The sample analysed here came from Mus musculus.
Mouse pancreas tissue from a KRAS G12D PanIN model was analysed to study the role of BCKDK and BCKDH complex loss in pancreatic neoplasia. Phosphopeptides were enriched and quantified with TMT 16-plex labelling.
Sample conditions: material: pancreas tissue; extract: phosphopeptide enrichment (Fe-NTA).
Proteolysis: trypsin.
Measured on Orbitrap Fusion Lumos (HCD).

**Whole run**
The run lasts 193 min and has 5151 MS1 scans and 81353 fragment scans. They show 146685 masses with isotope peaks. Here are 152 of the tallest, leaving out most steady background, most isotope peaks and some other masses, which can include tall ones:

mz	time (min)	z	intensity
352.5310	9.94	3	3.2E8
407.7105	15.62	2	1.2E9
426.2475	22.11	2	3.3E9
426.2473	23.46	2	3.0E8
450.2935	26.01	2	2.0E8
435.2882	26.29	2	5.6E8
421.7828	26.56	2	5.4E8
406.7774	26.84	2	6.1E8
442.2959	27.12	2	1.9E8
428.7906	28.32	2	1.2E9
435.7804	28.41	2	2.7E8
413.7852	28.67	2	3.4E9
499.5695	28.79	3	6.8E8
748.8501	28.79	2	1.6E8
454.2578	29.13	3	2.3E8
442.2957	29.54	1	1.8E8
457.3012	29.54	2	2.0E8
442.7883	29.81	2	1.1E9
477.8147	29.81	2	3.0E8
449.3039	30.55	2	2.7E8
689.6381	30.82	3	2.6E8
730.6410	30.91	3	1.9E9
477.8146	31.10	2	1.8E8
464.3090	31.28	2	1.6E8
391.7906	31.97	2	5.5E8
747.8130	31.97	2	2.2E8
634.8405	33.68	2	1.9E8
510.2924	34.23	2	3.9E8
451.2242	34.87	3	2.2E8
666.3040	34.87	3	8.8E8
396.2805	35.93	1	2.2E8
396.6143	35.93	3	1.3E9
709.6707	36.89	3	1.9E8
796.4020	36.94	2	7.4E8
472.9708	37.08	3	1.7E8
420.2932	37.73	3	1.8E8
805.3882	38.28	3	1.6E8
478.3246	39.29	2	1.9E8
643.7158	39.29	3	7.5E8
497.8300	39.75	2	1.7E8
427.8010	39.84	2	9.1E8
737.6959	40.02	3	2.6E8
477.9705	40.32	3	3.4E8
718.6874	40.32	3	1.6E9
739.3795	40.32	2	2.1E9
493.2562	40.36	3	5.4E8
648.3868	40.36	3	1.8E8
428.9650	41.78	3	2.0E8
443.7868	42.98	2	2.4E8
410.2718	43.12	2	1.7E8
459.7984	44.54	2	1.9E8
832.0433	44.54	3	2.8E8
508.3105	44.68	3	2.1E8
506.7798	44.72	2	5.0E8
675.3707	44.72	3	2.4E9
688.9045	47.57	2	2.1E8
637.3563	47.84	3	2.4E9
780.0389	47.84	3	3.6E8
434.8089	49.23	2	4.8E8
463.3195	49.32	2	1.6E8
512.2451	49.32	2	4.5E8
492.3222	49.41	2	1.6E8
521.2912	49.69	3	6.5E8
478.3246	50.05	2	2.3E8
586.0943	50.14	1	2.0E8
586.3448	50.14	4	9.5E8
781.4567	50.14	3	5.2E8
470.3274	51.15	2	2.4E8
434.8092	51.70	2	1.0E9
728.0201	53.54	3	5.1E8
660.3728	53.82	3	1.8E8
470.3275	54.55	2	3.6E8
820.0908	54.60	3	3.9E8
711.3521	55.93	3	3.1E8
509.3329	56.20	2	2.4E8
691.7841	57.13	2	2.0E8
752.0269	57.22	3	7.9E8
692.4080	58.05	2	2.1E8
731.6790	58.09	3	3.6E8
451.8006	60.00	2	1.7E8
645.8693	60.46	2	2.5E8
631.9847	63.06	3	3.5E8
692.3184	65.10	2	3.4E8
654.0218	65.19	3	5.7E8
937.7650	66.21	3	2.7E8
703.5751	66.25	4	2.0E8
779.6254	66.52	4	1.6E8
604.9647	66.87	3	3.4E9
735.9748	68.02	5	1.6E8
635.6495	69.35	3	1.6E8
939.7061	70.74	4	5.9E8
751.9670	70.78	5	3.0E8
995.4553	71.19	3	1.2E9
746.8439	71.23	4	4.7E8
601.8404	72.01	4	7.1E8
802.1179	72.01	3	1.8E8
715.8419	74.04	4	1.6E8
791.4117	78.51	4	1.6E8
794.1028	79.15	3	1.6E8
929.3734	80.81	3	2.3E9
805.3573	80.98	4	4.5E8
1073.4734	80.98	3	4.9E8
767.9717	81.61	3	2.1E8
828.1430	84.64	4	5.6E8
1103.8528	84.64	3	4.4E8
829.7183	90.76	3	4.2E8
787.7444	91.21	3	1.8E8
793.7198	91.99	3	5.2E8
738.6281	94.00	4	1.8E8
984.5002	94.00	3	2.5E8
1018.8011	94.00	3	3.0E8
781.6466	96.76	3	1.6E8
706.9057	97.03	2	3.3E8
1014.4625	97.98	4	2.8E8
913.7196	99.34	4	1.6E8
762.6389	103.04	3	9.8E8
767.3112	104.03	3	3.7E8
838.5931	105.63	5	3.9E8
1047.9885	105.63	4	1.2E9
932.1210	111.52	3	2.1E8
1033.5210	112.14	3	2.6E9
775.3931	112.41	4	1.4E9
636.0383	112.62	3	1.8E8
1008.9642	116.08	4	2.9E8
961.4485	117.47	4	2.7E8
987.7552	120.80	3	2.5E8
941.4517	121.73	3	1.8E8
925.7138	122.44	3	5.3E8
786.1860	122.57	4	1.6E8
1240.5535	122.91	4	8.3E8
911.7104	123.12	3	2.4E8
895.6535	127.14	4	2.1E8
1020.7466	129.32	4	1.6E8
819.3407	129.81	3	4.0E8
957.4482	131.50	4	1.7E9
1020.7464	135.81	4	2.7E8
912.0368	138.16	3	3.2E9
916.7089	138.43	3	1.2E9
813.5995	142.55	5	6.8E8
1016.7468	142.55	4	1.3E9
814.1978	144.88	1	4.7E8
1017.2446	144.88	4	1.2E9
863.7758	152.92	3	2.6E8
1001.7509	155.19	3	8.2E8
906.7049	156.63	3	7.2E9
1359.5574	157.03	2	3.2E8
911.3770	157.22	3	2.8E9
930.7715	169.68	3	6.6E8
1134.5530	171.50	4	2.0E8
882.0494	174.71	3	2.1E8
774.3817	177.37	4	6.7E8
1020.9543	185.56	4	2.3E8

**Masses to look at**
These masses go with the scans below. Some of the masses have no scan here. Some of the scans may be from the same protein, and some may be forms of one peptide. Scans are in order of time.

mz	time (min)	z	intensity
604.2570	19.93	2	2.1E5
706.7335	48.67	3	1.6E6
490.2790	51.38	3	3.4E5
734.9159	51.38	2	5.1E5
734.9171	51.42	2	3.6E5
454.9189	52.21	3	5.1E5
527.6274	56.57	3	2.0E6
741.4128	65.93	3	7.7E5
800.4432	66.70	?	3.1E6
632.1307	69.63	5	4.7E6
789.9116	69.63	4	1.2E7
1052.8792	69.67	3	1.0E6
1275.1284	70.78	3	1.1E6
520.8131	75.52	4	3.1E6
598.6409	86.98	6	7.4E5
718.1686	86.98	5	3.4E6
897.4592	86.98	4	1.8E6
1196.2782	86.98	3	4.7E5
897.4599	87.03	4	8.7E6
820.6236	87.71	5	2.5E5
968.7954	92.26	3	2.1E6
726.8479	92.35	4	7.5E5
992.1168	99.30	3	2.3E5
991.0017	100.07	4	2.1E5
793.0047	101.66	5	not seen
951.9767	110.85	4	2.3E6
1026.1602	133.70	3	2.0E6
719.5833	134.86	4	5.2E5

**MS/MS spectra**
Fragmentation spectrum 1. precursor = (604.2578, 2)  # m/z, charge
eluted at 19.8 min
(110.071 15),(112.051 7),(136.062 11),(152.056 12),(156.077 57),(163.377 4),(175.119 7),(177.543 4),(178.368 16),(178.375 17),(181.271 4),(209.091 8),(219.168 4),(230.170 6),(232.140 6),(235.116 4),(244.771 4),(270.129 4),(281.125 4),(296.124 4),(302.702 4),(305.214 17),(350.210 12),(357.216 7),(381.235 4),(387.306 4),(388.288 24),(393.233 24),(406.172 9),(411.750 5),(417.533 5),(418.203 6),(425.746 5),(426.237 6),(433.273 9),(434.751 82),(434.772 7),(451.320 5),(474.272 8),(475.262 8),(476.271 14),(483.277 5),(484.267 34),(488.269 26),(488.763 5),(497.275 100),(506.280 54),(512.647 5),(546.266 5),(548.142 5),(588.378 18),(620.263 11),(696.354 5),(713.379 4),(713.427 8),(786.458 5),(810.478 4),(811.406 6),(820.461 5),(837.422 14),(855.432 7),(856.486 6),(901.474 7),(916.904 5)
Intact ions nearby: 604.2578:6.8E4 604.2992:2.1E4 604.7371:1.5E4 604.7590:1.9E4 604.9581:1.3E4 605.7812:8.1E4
First choice: unidentified

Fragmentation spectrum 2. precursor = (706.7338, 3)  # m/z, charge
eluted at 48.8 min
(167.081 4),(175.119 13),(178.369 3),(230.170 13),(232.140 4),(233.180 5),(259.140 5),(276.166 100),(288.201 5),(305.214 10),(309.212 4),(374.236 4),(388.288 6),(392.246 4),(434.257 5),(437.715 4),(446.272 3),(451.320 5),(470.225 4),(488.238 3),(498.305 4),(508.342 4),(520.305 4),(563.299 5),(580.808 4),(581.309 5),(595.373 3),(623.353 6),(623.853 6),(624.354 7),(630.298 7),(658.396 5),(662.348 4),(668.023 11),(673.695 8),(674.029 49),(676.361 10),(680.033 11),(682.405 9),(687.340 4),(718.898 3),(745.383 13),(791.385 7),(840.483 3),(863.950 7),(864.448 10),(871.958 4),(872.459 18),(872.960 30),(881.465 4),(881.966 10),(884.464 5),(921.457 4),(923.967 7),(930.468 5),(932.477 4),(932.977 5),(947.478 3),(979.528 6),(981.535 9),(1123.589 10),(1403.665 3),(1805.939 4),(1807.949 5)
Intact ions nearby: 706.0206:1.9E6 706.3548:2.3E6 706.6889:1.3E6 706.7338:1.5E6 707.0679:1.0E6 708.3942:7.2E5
First choice: [+304.2071]-EEK[+304.2071]PAASDSSGK[+304.2071], 90%
Source protein: TFG protein (Tfg, Q9Z1A1)
Annotated peaks: whole tag 305.21; b1 434.26; y1 451.32; b3(2+) 498.31; y2 508.34; b2 563.30; y3 595.37; y4 682.41; b8(2+) 718.90; y6 884.46; y9 1123.59

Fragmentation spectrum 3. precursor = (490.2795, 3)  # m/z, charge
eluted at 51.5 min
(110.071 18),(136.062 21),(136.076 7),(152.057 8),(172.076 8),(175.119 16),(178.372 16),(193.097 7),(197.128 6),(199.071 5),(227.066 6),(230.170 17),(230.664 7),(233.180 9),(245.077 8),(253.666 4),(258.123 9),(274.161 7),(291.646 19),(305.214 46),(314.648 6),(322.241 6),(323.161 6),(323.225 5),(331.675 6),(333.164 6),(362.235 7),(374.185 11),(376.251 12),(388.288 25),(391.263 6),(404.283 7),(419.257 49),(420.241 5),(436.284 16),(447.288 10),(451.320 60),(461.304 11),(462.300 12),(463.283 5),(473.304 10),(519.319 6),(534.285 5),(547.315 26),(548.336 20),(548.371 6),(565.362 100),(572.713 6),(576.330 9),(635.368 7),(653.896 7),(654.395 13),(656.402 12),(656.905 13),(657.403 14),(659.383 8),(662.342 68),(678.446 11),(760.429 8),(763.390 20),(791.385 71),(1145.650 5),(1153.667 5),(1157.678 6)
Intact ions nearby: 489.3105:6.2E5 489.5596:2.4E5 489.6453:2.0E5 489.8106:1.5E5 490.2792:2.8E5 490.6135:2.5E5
First choice: [+304.2071]-NQDEINK[+304.2071], 99%
Source protein: TFG protein (Tfg, Q9Z1A1)
Annotated peaks: DE-H2O internal 227.07; DE internal 245.08; whole tag 305.21; a1 391.26; b1 419.26; y1 451.32; a2 519.32; b2 547.32; y2-NH3 548.34; y2 565.36; b3 662.34; y3 678.45; a4 763.39; b4 791.39

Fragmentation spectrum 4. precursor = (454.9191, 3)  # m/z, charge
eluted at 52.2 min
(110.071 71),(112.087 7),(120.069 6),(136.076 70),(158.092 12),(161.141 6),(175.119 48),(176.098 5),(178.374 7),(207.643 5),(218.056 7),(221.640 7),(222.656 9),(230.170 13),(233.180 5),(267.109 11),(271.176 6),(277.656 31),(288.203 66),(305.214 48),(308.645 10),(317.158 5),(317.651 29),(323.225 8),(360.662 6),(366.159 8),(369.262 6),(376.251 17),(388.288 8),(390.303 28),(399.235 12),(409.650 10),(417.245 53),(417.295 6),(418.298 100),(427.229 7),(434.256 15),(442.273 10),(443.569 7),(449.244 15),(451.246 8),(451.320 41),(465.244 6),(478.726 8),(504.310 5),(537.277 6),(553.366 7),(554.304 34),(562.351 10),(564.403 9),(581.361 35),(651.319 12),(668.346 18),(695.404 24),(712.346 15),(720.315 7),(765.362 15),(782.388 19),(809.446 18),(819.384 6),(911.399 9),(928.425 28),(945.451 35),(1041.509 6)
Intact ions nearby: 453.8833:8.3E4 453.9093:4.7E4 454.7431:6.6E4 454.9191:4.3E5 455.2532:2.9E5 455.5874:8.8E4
First choice: [+304.2071]-LYNNHEIR, 99%
Source protein: Heterogeneous nuclear ribonucleoprotein Q (Syncrip, Q7TMK9)
Annotated peaks: imm. H 110.07; imm. R-NH3 112.09; imm. Y 136.08; y1-NH3 158.09; y1 175.12; HE internal 267.11; y2-NH3 271.18; y4(2+) 277.66; y2 288.20; whole tag 305.21; a1 390.30; y3-H2O 399.24; y3 417.25; b1 418.30; precursor-NH3(3+) 449.24; b5-NH3(2+) 465.24; y4-NH3 537.28; a2 553.37; y4 554.30; b2 581.36; y5-NH3 651.32; y5 668.35; b3 695.40; y6-NH3 765.36; y6 782.39; b4 809.45; y7-NH3 928.43; y7 945.45

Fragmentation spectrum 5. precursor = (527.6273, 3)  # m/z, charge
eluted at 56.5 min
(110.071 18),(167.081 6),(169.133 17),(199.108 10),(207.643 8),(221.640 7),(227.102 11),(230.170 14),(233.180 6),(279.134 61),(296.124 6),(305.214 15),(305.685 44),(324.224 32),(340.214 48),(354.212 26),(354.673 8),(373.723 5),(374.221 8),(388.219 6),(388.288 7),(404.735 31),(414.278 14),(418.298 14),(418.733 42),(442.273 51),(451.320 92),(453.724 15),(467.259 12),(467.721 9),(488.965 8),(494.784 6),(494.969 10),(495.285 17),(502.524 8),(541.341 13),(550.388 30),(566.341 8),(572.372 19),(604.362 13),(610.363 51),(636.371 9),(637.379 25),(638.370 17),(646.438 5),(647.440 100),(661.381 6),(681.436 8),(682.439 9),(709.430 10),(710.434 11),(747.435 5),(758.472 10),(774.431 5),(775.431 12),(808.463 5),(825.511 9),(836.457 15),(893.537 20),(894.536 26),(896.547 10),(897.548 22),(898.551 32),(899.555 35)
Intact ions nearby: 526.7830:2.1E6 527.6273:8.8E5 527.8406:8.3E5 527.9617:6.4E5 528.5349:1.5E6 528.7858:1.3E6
First choice: [+304.2071]-HVS[+79.9663]PEPVK[+304.2071], 99%
Source protein: Proliferation marker protein Ki-67 (Mki67, E9PVX6)
Annotated peaks: imm. H 110.07; PE-CO internal 199.11; b1(2+) 221.64; PE internal 227.10; whole tag 305.21; b3-H3PO4(2+) 305.69; y3(2+) 324.22; b4-H3PO4(2+) 354.21; b3(2+) 354.67; a1 414.28; b5-H3PO4(2+) 418.73; b1 442.27; y1 451.32; b6-H3PO4(2+) 467.26; b5(2+) 467.72; precursor-H3PO4(3+) 494.97; b2 541.34; y2 550.39; b3-H3PO4 610.36; y3 647.44; y4-H2O 758.47; b5-H3PO4 836.46

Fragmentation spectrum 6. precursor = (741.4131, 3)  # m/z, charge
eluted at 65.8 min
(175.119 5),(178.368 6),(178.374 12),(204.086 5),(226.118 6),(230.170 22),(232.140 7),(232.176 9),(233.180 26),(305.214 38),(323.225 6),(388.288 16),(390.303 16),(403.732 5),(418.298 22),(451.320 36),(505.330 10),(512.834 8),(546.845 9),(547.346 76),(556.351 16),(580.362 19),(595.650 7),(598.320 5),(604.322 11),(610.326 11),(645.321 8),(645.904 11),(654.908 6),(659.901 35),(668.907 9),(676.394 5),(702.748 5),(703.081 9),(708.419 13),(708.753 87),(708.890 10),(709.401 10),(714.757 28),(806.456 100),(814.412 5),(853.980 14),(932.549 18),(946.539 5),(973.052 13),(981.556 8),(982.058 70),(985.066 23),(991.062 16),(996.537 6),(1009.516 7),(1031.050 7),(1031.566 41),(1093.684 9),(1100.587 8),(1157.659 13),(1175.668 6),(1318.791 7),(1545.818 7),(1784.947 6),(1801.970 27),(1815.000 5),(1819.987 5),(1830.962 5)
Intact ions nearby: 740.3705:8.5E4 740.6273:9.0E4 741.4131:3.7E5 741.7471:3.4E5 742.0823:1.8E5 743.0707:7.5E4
First choice: [+304.2071]-ISSK[+304.2071]S[+79.9663]PQPEEK[+304.2071], 99%
Source protein: Proliferation marker protein Ki-67 (Mki67, E9PVX6)
Annotated peaks: PQ internal 226.12; whole tag 305.21; a1 390.30; y4(2+) 403.73; b1 418.30; y1 451.32; b2 505.33; b4(2+) 512.83; b5-H3PO4(2+) 547.35; y2 580.36; b7-H3PO4(2+) 659.90; precursor-H3PO4(3+) 708.75; b7(2+) 708.89; y3 709.40; y4 806.46; y10-H3PO4(2+) 853.98; y6 1031.57; b5-H3PO4 1093.68; y7-H3PO4 1100.59; b7-H3PO4 1318.79

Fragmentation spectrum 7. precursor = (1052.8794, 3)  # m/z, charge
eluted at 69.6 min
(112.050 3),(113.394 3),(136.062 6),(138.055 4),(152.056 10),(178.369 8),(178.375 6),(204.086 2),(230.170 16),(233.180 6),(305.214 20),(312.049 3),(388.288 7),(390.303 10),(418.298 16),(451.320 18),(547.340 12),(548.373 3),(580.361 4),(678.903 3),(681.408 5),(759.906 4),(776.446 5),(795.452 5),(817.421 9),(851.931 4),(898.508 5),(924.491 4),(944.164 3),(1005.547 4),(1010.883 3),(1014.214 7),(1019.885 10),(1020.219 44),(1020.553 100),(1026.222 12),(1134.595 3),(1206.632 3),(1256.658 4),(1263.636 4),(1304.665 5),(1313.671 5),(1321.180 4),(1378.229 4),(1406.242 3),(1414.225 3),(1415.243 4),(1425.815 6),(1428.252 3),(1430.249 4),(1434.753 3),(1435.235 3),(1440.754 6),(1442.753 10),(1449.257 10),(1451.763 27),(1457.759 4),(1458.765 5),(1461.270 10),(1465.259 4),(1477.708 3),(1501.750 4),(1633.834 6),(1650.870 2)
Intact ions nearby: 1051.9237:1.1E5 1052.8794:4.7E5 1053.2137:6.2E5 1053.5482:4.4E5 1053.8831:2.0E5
First choice: [+304.2071]-IETQTQEEVRDS[+79.9663]K[+304.2071]ENTEK[+304.2071], 99%
Source protein: Secretogranin-2 (Scg2, Q03517)
Annotated peaks: whole tag 305.21; a1 390.30; b1 418.30; y1 451.32; b2 547.34; y2 580.36; y6(2+) 678.90; y3 681.41; b10(2+) 759.91; b4 776.45; y4 795.45; b11(2+) 817.42; b12-H3PO4(2+) 851.93; y10-H3PO4(2+) 898.51; y5 924.49; b6 1005.55; precursor-H3PO4(3+) 1020.22; precursor-H3PO4(3+)+i 1020.55; b7 1134.60; y16-H3PO4(2+) 1256.66; b8 1263.64; b17-H3PO4(2+) 1304.67; y17-H3PO4(2+) 1321.18; y7-H3PO4 1425.82; b11 1633.83

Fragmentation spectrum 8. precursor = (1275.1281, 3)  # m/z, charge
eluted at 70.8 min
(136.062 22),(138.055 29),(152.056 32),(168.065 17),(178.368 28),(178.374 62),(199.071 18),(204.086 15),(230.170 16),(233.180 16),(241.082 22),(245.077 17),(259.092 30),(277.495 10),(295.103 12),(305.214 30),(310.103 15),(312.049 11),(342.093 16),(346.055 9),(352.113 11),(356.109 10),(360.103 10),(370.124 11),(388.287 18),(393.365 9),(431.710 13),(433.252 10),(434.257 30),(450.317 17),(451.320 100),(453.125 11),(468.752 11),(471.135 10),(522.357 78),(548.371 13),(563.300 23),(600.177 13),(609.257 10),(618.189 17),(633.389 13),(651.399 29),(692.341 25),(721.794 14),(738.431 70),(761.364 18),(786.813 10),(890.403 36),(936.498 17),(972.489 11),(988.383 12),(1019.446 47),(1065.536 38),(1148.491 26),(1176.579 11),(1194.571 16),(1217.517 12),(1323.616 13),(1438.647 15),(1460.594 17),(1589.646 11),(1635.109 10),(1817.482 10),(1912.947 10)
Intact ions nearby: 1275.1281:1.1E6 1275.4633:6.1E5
First choice: [+304.2071]-EEES[+79.9663]EEES[+79.9663]NEEEEEDDEEES[+79.9663]ESEAK[+304.2071], 98%
Source protein: SWI/SNF-related matrix-associated actin-dependent regulator of chromatin subfamily A member 2 (Smarca2, Q6DIC0)
Annotated peaks: EE-H2O internal 241.08; ED internal 245.08; EE internal 259.09; whole tag 305.21; EDD-H2O internal 342.09; EDD internal 360.10; b1 434.26; y1 451.32; y6-H3PO4(2+) 468.75; y2 522.36; b2 563.30; y3-H2O 633.39; y3 651.40; b3 692.34; y4 738.43; b4-H3PO4 761.36; b5-H3PO4 890.40; y6-H3PO4 936.50; b5 988.38; b6-H3PO4 1019.45; y7-H3PO4 1065.54; b7-H3PO4 1148.49; y8-H3PO4 1194.57; y9-H3PO4 1323.62; y10-H3PO4 1438.65

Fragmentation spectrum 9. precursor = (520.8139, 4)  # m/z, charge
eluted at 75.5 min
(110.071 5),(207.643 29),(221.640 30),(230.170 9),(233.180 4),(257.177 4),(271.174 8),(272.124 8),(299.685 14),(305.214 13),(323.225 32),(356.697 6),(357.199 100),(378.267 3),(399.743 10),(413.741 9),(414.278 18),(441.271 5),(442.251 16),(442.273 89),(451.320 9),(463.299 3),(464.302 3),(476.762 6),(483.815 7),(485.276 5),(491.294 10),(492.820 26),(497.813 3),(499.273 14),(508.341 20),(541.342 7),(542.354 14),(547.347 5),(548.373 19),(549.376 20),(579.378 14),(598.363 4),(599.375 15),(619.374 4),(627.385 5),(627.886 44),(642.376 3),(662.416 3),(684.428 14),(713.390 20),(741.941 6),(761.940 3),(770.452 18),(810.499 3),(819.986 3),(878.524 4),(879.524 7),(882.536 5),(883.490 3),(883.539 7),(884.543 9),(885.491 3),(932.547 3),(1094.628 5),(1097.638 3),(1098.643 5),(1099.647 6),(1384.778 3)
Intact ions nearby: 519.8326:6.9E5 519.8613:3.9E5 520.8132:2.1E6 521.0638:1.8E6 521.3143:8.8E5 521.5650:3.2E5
First choice: unknown

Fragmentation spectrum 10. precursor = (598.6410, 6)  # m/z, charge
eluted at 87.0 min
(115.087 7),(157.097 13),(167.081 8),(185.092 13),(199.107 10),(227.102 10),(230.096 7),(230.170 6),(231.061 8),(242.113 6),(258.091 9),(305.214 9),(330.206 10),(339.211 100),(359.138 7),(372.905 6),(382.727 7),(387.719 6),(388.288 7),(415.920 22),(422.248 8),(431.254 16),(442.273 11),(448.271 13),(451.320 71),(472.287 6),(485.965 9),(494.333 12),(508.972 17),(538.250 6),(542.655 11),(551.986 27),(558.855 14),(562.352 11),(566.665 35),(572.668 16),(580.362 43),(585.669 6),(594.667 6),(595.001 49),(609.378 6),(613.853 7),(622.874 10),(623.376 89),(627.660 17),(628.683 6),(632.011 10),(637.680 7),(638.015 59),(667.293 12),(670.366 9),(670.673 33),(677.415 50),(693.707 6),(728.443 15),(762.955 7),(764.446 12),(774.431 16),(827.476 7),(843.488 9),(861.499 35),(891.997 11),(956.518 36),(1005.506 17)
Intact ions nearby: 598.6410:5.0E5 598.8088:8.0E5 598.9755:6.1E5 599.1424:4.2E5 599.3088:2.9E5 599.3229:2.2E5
First choice: [+304.2071]-HIK[+304.2071]EEPLS[+79.9663]EEEPC[+57.0215]TSTAVPSPEK[+304.2071], 99%
Source protein: Nucleolar protein 58 (Nop58, Q6DFW4)
Annotated peaks: PS-CO internal 157.10; PS-H2O internal 167.08; PS internal 185.09; EP-CO internal 199.11; EP internal 227.10; PC[+57.0215]-CO internal 230.10; PC[+57.0215] internal 258.09; whole tag 305.21; y3-H2O(2+) 330.21; y3(2+) 339.21; PC[+57.0215]T internal 359.14; b4(3+) 372.91; y4(2+) 382.73; b5(3+) 415.92; y5-H2O(2+) 422.25; y5(2+) 431.25; b1 442.27; b6(3+) 448.27; y1 451.32; b7(3+) 485.97; b3(2+) 494.33; b4(2+) 558.86; y2-H2O 562.35; y2 580.36; b5(2+) 623.38; b10(3+) 627.66; b11(3+) 670.67; y3 677.42; b7(2+) 728.44; b8-H3PO4(2+) 762.96; y4 764.45; b9-H3PO4(2+) 827.48; y5-H2O 843.49; y5 861.50; b10-H3PO4(2+) 892.00; b11-H3PO4(2+) 956.52; b11(2+) 1005.51

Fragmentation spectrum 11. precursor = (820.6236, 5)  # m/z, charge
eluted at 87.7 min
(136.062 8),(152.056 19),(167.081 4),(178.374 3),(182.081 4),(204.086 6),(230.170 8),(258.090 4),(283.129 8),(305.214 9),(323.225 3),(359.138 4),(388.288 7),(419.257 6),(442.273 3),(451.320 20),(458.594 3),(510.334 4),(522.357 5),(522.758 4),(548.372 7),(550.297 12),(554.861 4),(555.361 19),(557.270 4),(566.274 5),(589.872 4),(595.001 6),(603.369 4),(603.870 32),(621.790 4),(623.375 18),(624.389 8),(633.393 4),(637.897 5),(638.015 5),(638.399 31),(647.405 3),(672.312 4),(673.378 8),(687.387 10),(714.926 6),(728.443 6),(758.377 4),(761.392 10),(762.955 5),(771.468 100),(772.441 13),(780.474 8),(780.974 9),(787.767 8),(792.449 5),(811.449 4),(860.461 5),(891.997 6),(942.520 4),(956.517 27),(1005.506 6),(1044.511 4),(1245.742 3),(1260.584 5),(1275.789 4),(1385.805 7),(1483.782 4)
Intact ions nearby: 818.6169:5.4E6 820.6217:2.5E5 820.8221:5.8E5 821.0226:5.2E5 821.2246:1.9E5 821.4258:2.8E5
Relative to scan 10, this peptide measures about 512.28 Da heavier. Recurring here: scan 10's b1, b5(2+), b7(2+), b11(2+) and y1. Moved by the same mass, divided by the ion's charge: that scan's y5(2+) to 687.39 (y6(2+) here).
First choice: [+304.2071]-HIK[+304.2071]EEPLS[+79.9663]EEEPC[+57.0215]TSTAVPS[+79.9663]PEK[+304.2071]K[+304.2071], 90%
Source protein: Nucleolar protein 58 (Nop58, Q6DFW4)
Annotated peaks: whole tag 305.21; PC[+57.0215]T internal 359.14; b1 442.27; y1 451.32; y6(3+) 458.59; b2 555.36; y5-H3PO4(2+) 589.87; b5(2+) 623.38; y6-H3PO4(2+) 638.40; y6(2+) 687.39; b7(2+) 728.44; b8-H3PO4(2+) 762.96; y8(2+) 772.44; b10-H3PO4(2+) 892.00; b11-H3PO4(2+) 956.52; b11(2+) 1005.51; b5 1245.74; y6-H3PO4 1275.79

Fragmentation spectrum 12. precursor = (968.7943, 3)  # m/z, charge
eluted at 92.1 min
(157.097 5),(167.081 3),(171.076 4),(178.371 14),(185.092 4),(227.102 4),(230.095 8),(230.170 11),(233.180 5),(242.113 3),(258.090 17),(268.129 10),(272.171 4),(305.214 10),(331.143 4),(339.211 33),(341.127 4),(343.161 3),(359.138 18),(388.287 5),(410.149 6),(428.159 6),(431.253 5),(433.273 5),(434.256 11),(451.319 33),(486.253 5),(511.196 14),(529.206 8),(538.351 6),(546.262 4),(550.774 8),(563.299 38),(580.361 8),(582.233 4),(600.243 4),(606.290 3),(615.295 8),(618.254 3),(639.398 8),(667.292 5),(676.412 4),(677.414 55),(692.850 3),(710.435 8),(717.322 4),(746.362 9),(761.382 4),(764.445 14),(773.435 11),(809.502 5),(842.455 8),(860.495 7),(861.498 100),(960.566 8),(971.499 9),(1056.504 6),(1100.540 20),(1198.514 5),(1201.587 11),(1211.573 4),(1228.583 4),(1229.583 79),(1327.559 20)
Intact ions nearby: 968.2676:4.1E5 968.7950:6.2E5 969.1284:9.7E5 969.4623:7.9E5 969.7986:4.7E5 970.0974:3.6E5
Relative to scan 10, this peptide measures about 682.44 Da lighter. Shared peaks include that scan's y1, y2, y3, y3(2+), y4, y5 and y5(2+).
First choice: [+304.2071]-EEPLS[+79.9663]EEEPC[+57.0215]TSTAVPSPEK[+304.2071], 99%
Source protein: Nucleolar protein 58 (Nop58, Q6DFW4)
Annotated peaks: PS-CO internal 157.10; PS-H2O internal 167.08; PS internal 185.09; EP internal 227.10; PC[+57.0215]-CO internal 230.10; PC[+57.0215] internal 258.09; whole tag 305.21; y3(2+) 339.21; PC[+57.0215]T-H2O internal 341.13; PC[+57.0215]T internal 359.14; y5(2+) 431.25; b1 434.26; y1 451.32; b2 563.30; y2 580.36; PC[+57.0215]TSTA internal 618.25; y3 677.41; y4 764.45; b4 773.44; b5-H3PO4 842.46; y5 861.50; y6 960.57; b6-H3PO4 971.50; b7-H3PO4 1100.54; b7 1198.51; b8-H3PO4 1229.58; b8 1327.56

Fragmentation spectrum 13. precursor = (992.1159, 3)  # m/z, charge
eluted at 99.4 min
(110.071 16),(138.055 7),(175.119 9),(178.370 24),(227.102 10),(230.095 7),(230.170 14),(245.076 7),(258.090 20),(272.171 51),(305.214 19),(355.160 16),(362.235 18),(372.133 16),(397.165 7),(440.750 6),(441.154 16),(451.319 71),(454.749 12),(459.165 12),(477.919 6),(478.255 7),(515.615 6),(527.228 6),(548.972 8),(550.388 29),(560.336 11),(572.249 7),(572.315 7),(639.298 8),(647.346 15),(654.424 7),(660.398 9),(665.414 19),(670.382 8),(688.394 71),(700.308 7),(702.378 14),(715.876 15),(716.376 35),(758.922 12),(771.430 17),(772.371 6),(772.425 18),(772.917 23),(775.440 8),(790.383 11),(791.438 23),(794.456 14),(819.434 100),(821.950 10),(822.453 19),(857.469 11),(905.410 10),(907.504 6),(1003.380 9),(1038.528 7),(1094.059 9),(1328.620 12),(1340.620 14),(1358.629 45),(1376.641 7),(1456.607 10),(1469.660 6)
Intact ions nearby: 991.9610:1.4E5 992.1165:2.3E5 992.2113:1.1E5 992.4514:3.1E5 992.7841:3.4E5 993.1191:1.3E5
First choice: [+304.2071]-GPTQMPC[+57.0215]NSLQPEQVDSFQSS[+79.9663]PR, 70%; or [+304.2071]-GPTQMPC[+57.0215]NSLQPEQVDSFQS[+79.9663]SPR, 10%; or [+304.2071]-GPTQMPC[+57.0215]NSLQPEQVDS[+79.9663]FQSSPR, 10%
Source protein: Proliferation marker protein Ki-67 (Mki67, E9PVX6)
Annotated peaks (top candidate): y1 175.12; y2 272.17; whole tag 305.21; QPE internal 355.16; b1 362.24; PC[+57.0215]N internal 372.13; PC[+57.0215]NS internal 459.17; b3 560.34; PC[+57.0215]NSL internal 572.25; a4 660.40; b4-H2O 670.38; b4 688.39; PC[+57.0215]NSLQ internal 700.31; y7-H3PO4 790.38; a5 791.44; b5 819.43; y8-H3PO4 905.41; y8 1003.38; y12-H3PO4 1358.63; y12 1456.61

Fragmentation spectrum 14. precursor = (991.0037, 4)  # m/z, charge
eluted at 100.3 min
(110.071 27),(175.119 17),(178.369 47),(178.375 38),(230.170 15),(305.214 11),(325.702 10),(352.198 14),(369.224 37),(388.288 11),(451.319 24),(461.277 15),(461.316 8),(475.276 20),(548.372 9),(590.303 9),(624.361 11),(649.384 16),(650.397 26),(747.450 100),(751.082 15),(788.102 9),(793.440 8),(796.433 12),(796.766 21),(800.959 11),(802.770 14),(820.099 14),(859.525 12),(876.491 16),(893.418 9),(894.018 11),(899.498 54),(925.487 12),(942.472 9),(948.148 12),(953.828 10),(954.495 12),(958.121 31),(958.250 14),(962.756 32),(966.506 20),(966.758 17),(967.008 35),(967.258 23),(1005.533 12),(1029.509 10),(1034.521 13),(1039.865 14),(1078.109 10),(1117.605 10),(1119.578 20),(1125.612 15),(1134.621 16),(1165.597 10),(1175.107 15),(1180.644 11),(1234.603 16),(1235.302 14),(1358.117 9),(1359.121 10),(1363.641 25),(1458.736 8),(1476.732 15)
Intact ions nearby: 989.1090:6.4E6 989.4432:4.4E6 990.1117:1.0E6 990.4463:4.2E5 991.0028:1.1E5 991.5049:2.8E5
First choice: [+304.2071]-REYPVPSLPTRQS[+79.9663]PLQNHLEDNEEPPALPPR, 95%
Source protein: Hematopoietic lineage cell-specific protein (Hcls1, P49710)
Annotated peaks: imm. H 110.07; y1 175.12; whole tag 305.21; y6(2+) 325.70; y3-NH3 352.20; y3 369.22; b1 461.32; b5(2+) 475.28; PLQNH internal 590.30; y6 650.40; y7 747.45; b11(2+) 800.96; y8 876.49; b13-H3PO4(2+) 899.50; b21(3+) 948.15; precursor-H3PO4(4+) 966.51; precursor-H3PO4(4+)+i 966.76; precursor-H3PO4(4+)+2i 967.01; precursor-H3PO4(4+)+3i 967.26; y9 1005.53; y10 1119.58; b17-H3PO4(2+) 1125.61; b17-H2O(2+) 1165.60; y11 1234.60; y12 1363.64; y13 1476.73

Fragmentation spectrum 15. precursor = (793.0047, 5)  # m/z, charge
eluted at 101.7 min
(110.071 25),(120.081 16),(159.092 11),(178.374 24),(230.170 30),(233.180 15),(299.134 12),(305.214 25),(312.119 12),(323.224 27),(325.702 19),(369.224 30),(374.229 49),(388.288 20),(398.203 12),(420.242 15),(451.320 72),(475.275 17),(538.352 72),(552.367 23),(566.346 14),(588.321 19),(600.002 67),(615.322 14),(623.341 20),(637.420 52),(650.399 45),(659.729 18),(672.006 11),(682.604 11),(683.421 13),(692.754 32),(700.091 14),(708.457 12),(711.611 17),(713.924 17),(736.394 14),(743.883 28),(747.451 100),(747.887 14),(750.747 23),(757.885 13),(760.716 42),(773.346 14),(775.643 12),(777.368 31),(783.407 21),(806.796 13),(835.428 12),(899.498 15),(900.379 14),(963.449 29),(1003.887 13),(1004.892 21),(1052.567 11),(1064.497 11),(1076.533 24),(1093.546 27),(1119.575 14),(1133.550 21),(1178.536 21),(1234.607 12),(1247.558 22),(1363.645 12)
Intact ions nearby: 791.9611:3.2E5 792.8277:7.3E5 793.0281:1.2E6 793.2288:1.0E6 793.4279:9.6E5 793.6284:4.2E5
First choice: [+304.2071]-REYPVPSLPTRQS[+79.9663]PLQNHLEDNEEPPALPPR, 50%; or [+304.2071]-REYPVPS[+79.9663]LPTRQSPLQNHLEDNEEPPALPPR, 35%; or [+304.2071]-REYPVPSLPT[+79.9663]RQSPLQNHLEDNEEPPALPPR, 5%
Source protein: Hematopoietic lineage cell-specific protein (Hcls1, P49710)
Annotated peaks (top candidate): imm. H 110.07; whole tag 305.21; y6(2+) 325.70; y3 369.22; y7(2+) 374.23; b5(2+) 475.28; y6 650.40; b3-NH3 736.39; y7 747.45; b17(3+) 783.41; b13-H3PO4(2+) 899.50; y10 1119.58; y11 1234.61; y12 1363.65

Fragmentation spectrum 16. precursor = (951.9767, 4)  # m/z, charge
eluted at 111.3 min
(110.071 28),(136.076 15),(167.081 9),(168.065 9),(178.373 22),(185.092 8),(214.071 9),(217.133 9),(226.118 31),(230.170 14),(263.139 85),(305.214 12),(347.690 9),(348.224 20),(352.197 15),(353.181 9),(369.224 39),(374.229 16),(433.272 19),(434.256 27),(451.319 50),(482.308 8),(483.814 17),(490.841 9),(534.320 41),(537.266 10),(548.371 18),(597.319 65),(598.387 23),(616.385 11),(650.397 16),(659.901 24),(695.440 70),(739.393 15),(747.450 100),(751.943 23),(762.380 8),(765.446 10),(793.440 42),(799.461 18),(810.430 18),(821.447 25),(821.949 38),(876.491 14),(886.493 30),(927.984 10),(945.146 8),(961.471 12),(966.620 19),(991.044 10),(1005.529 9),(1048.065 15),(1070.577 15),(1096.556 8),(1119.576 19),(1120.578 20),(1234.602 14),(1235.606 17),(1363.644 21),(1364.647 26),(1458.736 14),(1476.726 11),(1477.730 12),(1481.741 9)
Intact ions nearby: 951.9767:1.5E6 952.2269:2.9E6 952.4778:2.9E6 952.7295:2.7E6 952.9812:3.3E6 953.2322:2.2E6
Relative to scan 14, the neutral mass is about 156.11 Da lighter. Recurring here: scan 14's y6, y7, y8, y9, y10, y11, y12 and y13.
First choice: [+304.2071]-EYPVPS[+79.9663]LPTRQSPLQNHLEDNEEPPALPPR, 70%; or [+304.2071]-EYPVPSLPTRQS[+79.9663]PLQNHLEDNEEPPALPPR, 25%
Source protein: Hematopoietic lineage cell-specific protein (Hcls1, P49710)
Annotated peaks (top candidate): imm. H 110.07; imm. Y 136.08; whole tag 305.21; y3-NH3 352.20; y3 369.22; y7(2+) 374.23; b1 434.26; y4 482.31; b2 597.32; y6 650.40; y7 747.45; a4 765.45; b4 793.44; b12-H3PO4(2+) 821.45; b12-H3PO4(2+)+i 821.95; y8 876.49; y9 1005.53; b16(2+) 1096.56; y10 1119.58; y10+i 1120.58; y11 1234.60; y11+i 1235.61; y12 1363.64; y12+i 1364.65; y13 1476.73; y13+i 1477.73

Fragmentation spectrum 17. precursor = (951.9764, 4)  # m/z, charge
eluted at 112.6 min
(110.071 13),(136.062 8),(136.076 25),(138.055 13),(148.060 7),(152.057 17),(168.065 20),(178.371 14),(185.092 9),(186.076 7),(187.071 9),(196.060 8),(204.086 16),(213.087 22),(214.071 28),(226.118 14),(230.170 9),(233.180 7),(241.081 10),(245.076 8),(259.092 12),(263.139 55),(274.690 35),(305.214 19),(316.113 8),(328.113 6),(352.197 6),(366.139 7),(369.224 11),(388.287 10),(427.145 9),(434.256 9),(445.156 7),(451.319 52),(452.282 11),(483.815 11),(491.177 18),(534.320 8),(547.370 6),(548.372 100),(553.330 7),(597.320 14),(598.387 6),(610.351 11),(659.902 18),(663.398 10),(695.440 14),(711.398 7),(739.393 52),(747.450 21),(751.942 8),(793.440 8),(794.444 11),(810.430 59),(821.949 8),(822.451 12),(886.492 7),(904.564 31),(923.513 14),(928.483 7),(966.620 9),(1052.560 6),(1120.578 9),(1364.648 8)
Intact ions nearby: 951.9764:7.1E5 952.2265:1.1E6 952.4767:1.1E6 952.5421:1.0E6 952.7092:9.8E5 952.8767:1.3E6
First choice: [+304.2071]-EYPVPS[+79.9663]LPTRQSPLQNHLEDNEEPPALPPR, 35%; or [+304.2071]-EYPVPSLPTRQS[+79.9663]PLQNHLEDNEEPPALPPR, 20%
Source protein: Hematopoietic lineage cell-specific protein (Hcls1, P49710), if the peptide is right
Annotated peaks (top candidate): imm. H 110.07; imm. Y 136.08; whole tag 305.21; y3-NH3 352.20; y3 369.22; b1 434.26; b2 597.32; y7 747.45; b4 793.44

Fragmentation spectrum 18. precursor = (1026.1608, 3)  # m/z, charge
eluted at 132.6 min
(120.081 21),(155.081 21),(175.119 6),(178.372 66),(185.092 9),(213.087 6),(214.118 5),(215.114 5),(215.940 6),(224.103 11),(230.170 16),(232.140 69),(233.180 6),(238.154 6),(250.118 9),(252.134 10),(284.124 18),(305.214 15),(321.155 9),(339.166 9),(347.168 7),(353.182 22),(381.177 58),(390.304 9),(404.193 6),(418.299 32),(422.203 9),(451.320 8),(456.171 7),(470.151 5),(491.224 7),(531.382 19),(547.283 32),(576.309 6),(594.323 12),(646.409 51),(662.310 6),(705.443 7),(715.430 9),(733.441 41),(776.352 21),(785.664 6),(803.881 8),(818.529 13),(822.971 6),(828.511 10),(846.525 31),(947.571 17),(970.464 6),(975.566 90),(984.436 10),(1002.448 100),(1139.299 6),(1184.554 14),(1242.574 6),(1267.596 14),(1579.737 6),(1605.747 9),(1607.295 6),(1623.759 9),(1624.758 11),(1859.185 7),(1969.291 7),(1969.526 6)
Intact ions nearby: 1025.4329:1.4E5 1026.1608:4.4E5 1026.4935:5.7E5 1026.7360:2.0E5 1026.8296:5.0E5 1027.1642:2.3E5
First choice: [+304.2071]-LLDSLEPPGEPGPSTS[+79.9663]IPENDTVDGR, 90%
Source protein: TFG protein (Tfg, Q9Z1A1)
Annotated peaks: PG internal 155.08; y1 175.12; PS internal 185.09; y2-NH3 215.11; y2 232.14; PPG internal 252.13; PGE internal 284.12; whole tag 305.21; PGPS internal 339.17; y3 347.17; EPPG internal 381.18; a1 390.30; b1 418.30; PEND internal 456.17; b2 531.38; y5 547.28; b3 646.41; y6 662.31; a4 705.44; b4-H2O 715.43; b4 733.44; y7 776.35; a5 818.53; b5-H2O 828.51; b5 846.53; a6 947.57; b6 975.57; y9-H2O 984.44; y9 1002.45; y11-H3PO4 1184.55; y16-H3PO4 1623.76; y16-H3PO4+i 1624.76

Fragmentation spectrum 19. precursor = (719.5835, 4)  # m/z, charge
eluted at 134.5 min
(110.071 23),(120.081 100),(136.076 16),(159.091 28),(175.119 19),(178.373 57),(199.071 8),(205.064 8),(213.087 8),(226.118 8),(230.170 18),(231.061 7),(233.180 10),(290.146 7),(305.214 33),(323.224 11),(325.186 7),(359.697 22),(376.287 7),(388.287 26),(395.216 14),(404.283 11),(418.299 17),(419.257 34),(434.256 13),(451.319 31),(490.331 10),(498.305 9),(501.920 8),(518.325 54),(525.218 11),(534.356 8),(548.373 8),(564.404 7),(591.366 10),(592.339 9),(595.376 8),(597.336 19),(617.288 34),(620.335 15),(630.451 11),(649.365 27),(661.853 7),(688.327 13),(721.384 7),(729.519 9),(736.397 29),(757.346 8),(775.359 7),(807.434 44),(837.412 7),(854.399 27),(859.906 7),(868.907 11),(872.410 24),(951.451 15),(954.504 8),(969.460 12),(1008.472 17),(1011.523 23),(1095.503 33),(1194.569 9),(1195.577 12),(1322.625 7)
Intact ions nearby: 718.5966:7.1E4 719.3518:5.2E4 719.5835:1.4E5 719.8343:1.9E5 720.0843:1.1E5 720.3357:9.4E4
First choice: [+304.2071]-NVMSAFGLTDDQVSGPPS[+79.9663]APTEDR, 65%; or [+304.2071]-NVMSAFGLTDDQVS[+79.9663]GPPSAPTEDR, 35%
Source protein: TFG protein (Tfg, Q9Z1A1)
Annotated peaks (top candidate): imm. F 120.08; y1 175.12; DD internal 231.06; y2 290.15; whole tag 305.21; b1 419.26; a2 490.33; b2 518.33; y9(2+) 525.22; y5 617.29; b3 649.37; y6 688.33; b4 736.40; y7-H3PO4 757.35; b5 807.43; y8-H3PO4 854.40; y9-H3PO4 951.45; b6 954.50; y10-H3PO4 1008.47; b7 1011.52; y11-H3PO4 1095.50; y12-H3PO4 1194.57; y12-H3PO4+i 1195.58; y13-H3PO4 1322.63

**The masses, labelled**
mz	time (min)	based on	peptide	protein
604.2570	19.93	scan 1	unlabelled	-
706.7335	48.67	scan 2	[+304.2071]-EEK[+304.2071]PAASDSSGK[+304.2071]	Tfg
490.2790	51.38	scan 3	[+304.2071]-NQDEINK[+304.2071]	Tfg
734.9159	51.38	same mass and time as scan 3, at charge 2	[+304.2071]-NQDEINK[+304.2071]	Tfg
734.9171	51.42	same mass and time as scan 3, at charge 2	[+304.2071]-NQDEINK[+304.2071]	Tfg
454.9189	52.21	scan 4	[+304.2071]-LYNNHEIR	Syncrip
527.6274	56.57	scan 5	[+304.2071]-HVS[+79.9663]PEPVK[+304.2071]	Mki67
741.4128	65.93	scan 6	[+304.2071]-ISSK[+304.2071]S[+79.9663]PQPEEK[+304.2071]	Mki67
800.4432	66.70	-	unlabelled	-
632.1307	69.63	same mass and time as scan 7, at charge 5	[+304.2071]-IETQTQEEVRDS[+79.9663]K[+304.2071]ENTEK[+304.2071]	Scg2
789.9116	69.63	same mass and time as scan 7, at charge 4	[+304.2071]-IETQTQEEVRDS[+79.9663]K[+304.2071]ENTEK[+304.2071]	Scg2
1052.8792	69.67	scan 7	[+304.2071]-IETQTQEEVRDS[+79.9663]K[+304.2071]ENTEK[+304.2071]	Scg2
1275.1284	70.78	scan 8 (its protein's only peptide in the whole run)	[+304.2071]-EEES[+79.9663]EEES[+79.9663]NEEEEEDDEEES[+79.9663]ESEAK[+304.2071]	Smarca2 (rests on one peptide)
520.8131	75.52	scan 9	unlabelled	-
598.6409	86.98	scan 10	[+304.2071]-HIK[+304.2071]EEPLS[+79.9663]EEEPC[+57.0215]TSTAVPSPEK[+304.2071]	Nop58
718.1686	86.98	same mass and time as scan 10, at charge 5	[+304.2071]-HIK[+304.2071]EEPLS[+79.9663]EEEPC[+57.0215]TSTAVPSPEK[+304.2071]	Nop58
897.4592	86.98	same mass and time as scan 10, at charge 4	[+304.2071]-HIK[+304.2071]EEPLS[+79.9663]EEEPC[+57.0215]TSTAVPSPEK[+304.2071]	Nop58
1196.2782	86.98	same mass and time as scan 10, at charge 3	[+304.2071]-HIK[+304.2071]EEPLS[+79.9663]EEEPC[+57.0215]TSTAVPSPEK[+304.2071]	Nop58
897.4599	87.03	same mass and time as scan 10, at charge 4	[+304.2071]-HIK[+304.2071]EEPLS[+79.9663]EEEPC[+57.0215]TSTAVPSPEK[+304.2071]	Nop58
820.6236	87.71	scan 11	[+304.2071]-HIK[+304.2071]EEPLS[+79.9663]EEEPC[+57.0215]TSTAVPS[+79.9663]PEK[+304.2071]K[+304.2071]	Nop58
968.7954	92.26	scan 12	[+304.2071]-EEPLS[+79.9663]EEEPC[+57.0215]TSTAVPSPEK[+304.2071]	Nop58
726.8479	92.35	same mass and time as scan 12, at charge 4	[+304.2071]-EEPLS[+79.9663]EEEPC[+57.0215]TSTAVPSPEK[+304.2071]	Nop58
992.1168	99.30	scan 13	[+304.2071]-GPTQMPC[+57.0215]NSLQPEQVDSFQSS[+79.9663]PR (site uncertain)	Mki67
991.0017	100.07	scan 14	[+304.2071]-REYPVPSLPTRQS[+79.9663]PLQNHLEDNEEPPALPPR	Hcls1
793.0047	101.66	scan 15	[+304.2071]-REYPVPSLPTRQS[+79.9663]PLQNHLEDNEEPPALPPR (site uncertain)	Hcls1
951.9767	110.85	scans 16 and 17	[+304.2071]-EYPVPS[+79.9663]LPTRQSPLQNHLEDNEEPPALPPR (site uncertain)	Hcls1
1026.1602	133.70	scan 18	[+304.2071]-LLDSLEPPGEPGPSTS[+79.9663]IPENDTVDGR	Tfg
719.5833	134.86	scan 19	[+304.2071]-NVMSAFGLTDDQVSGPPS[+79.9663]APTEDR (site uncertain)	Tfg

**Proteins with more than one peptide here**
- Scans 2, 3, 18 and 19: 4 peptides of TFG protein (Tfg, Q9Z1A1). These scans cover residues 119-156 and 174-204 of its 397 residues.
- Scans 5, 6 and 13: 3 peptides of Proliferation marker protein Ki-67 (Mki67, E9PVX6). These scans cover residues 2645-2655, 2760-2782 and 2978-2985 of its 3177 residues.
- Scans 10, 11 and 12: 3 peptides of Nucleolar protein 58 (Nop58, Q6DFW4). These scans cover residues 502-525 of its 536 residues.
- Scans 14, 15 and 16: 2 peptides of Hematopoietic lineage cell-specific protein (Hcls1, P49710). These scans cover residues 321-351 of its 486 residues. Scan 17 may belong here too.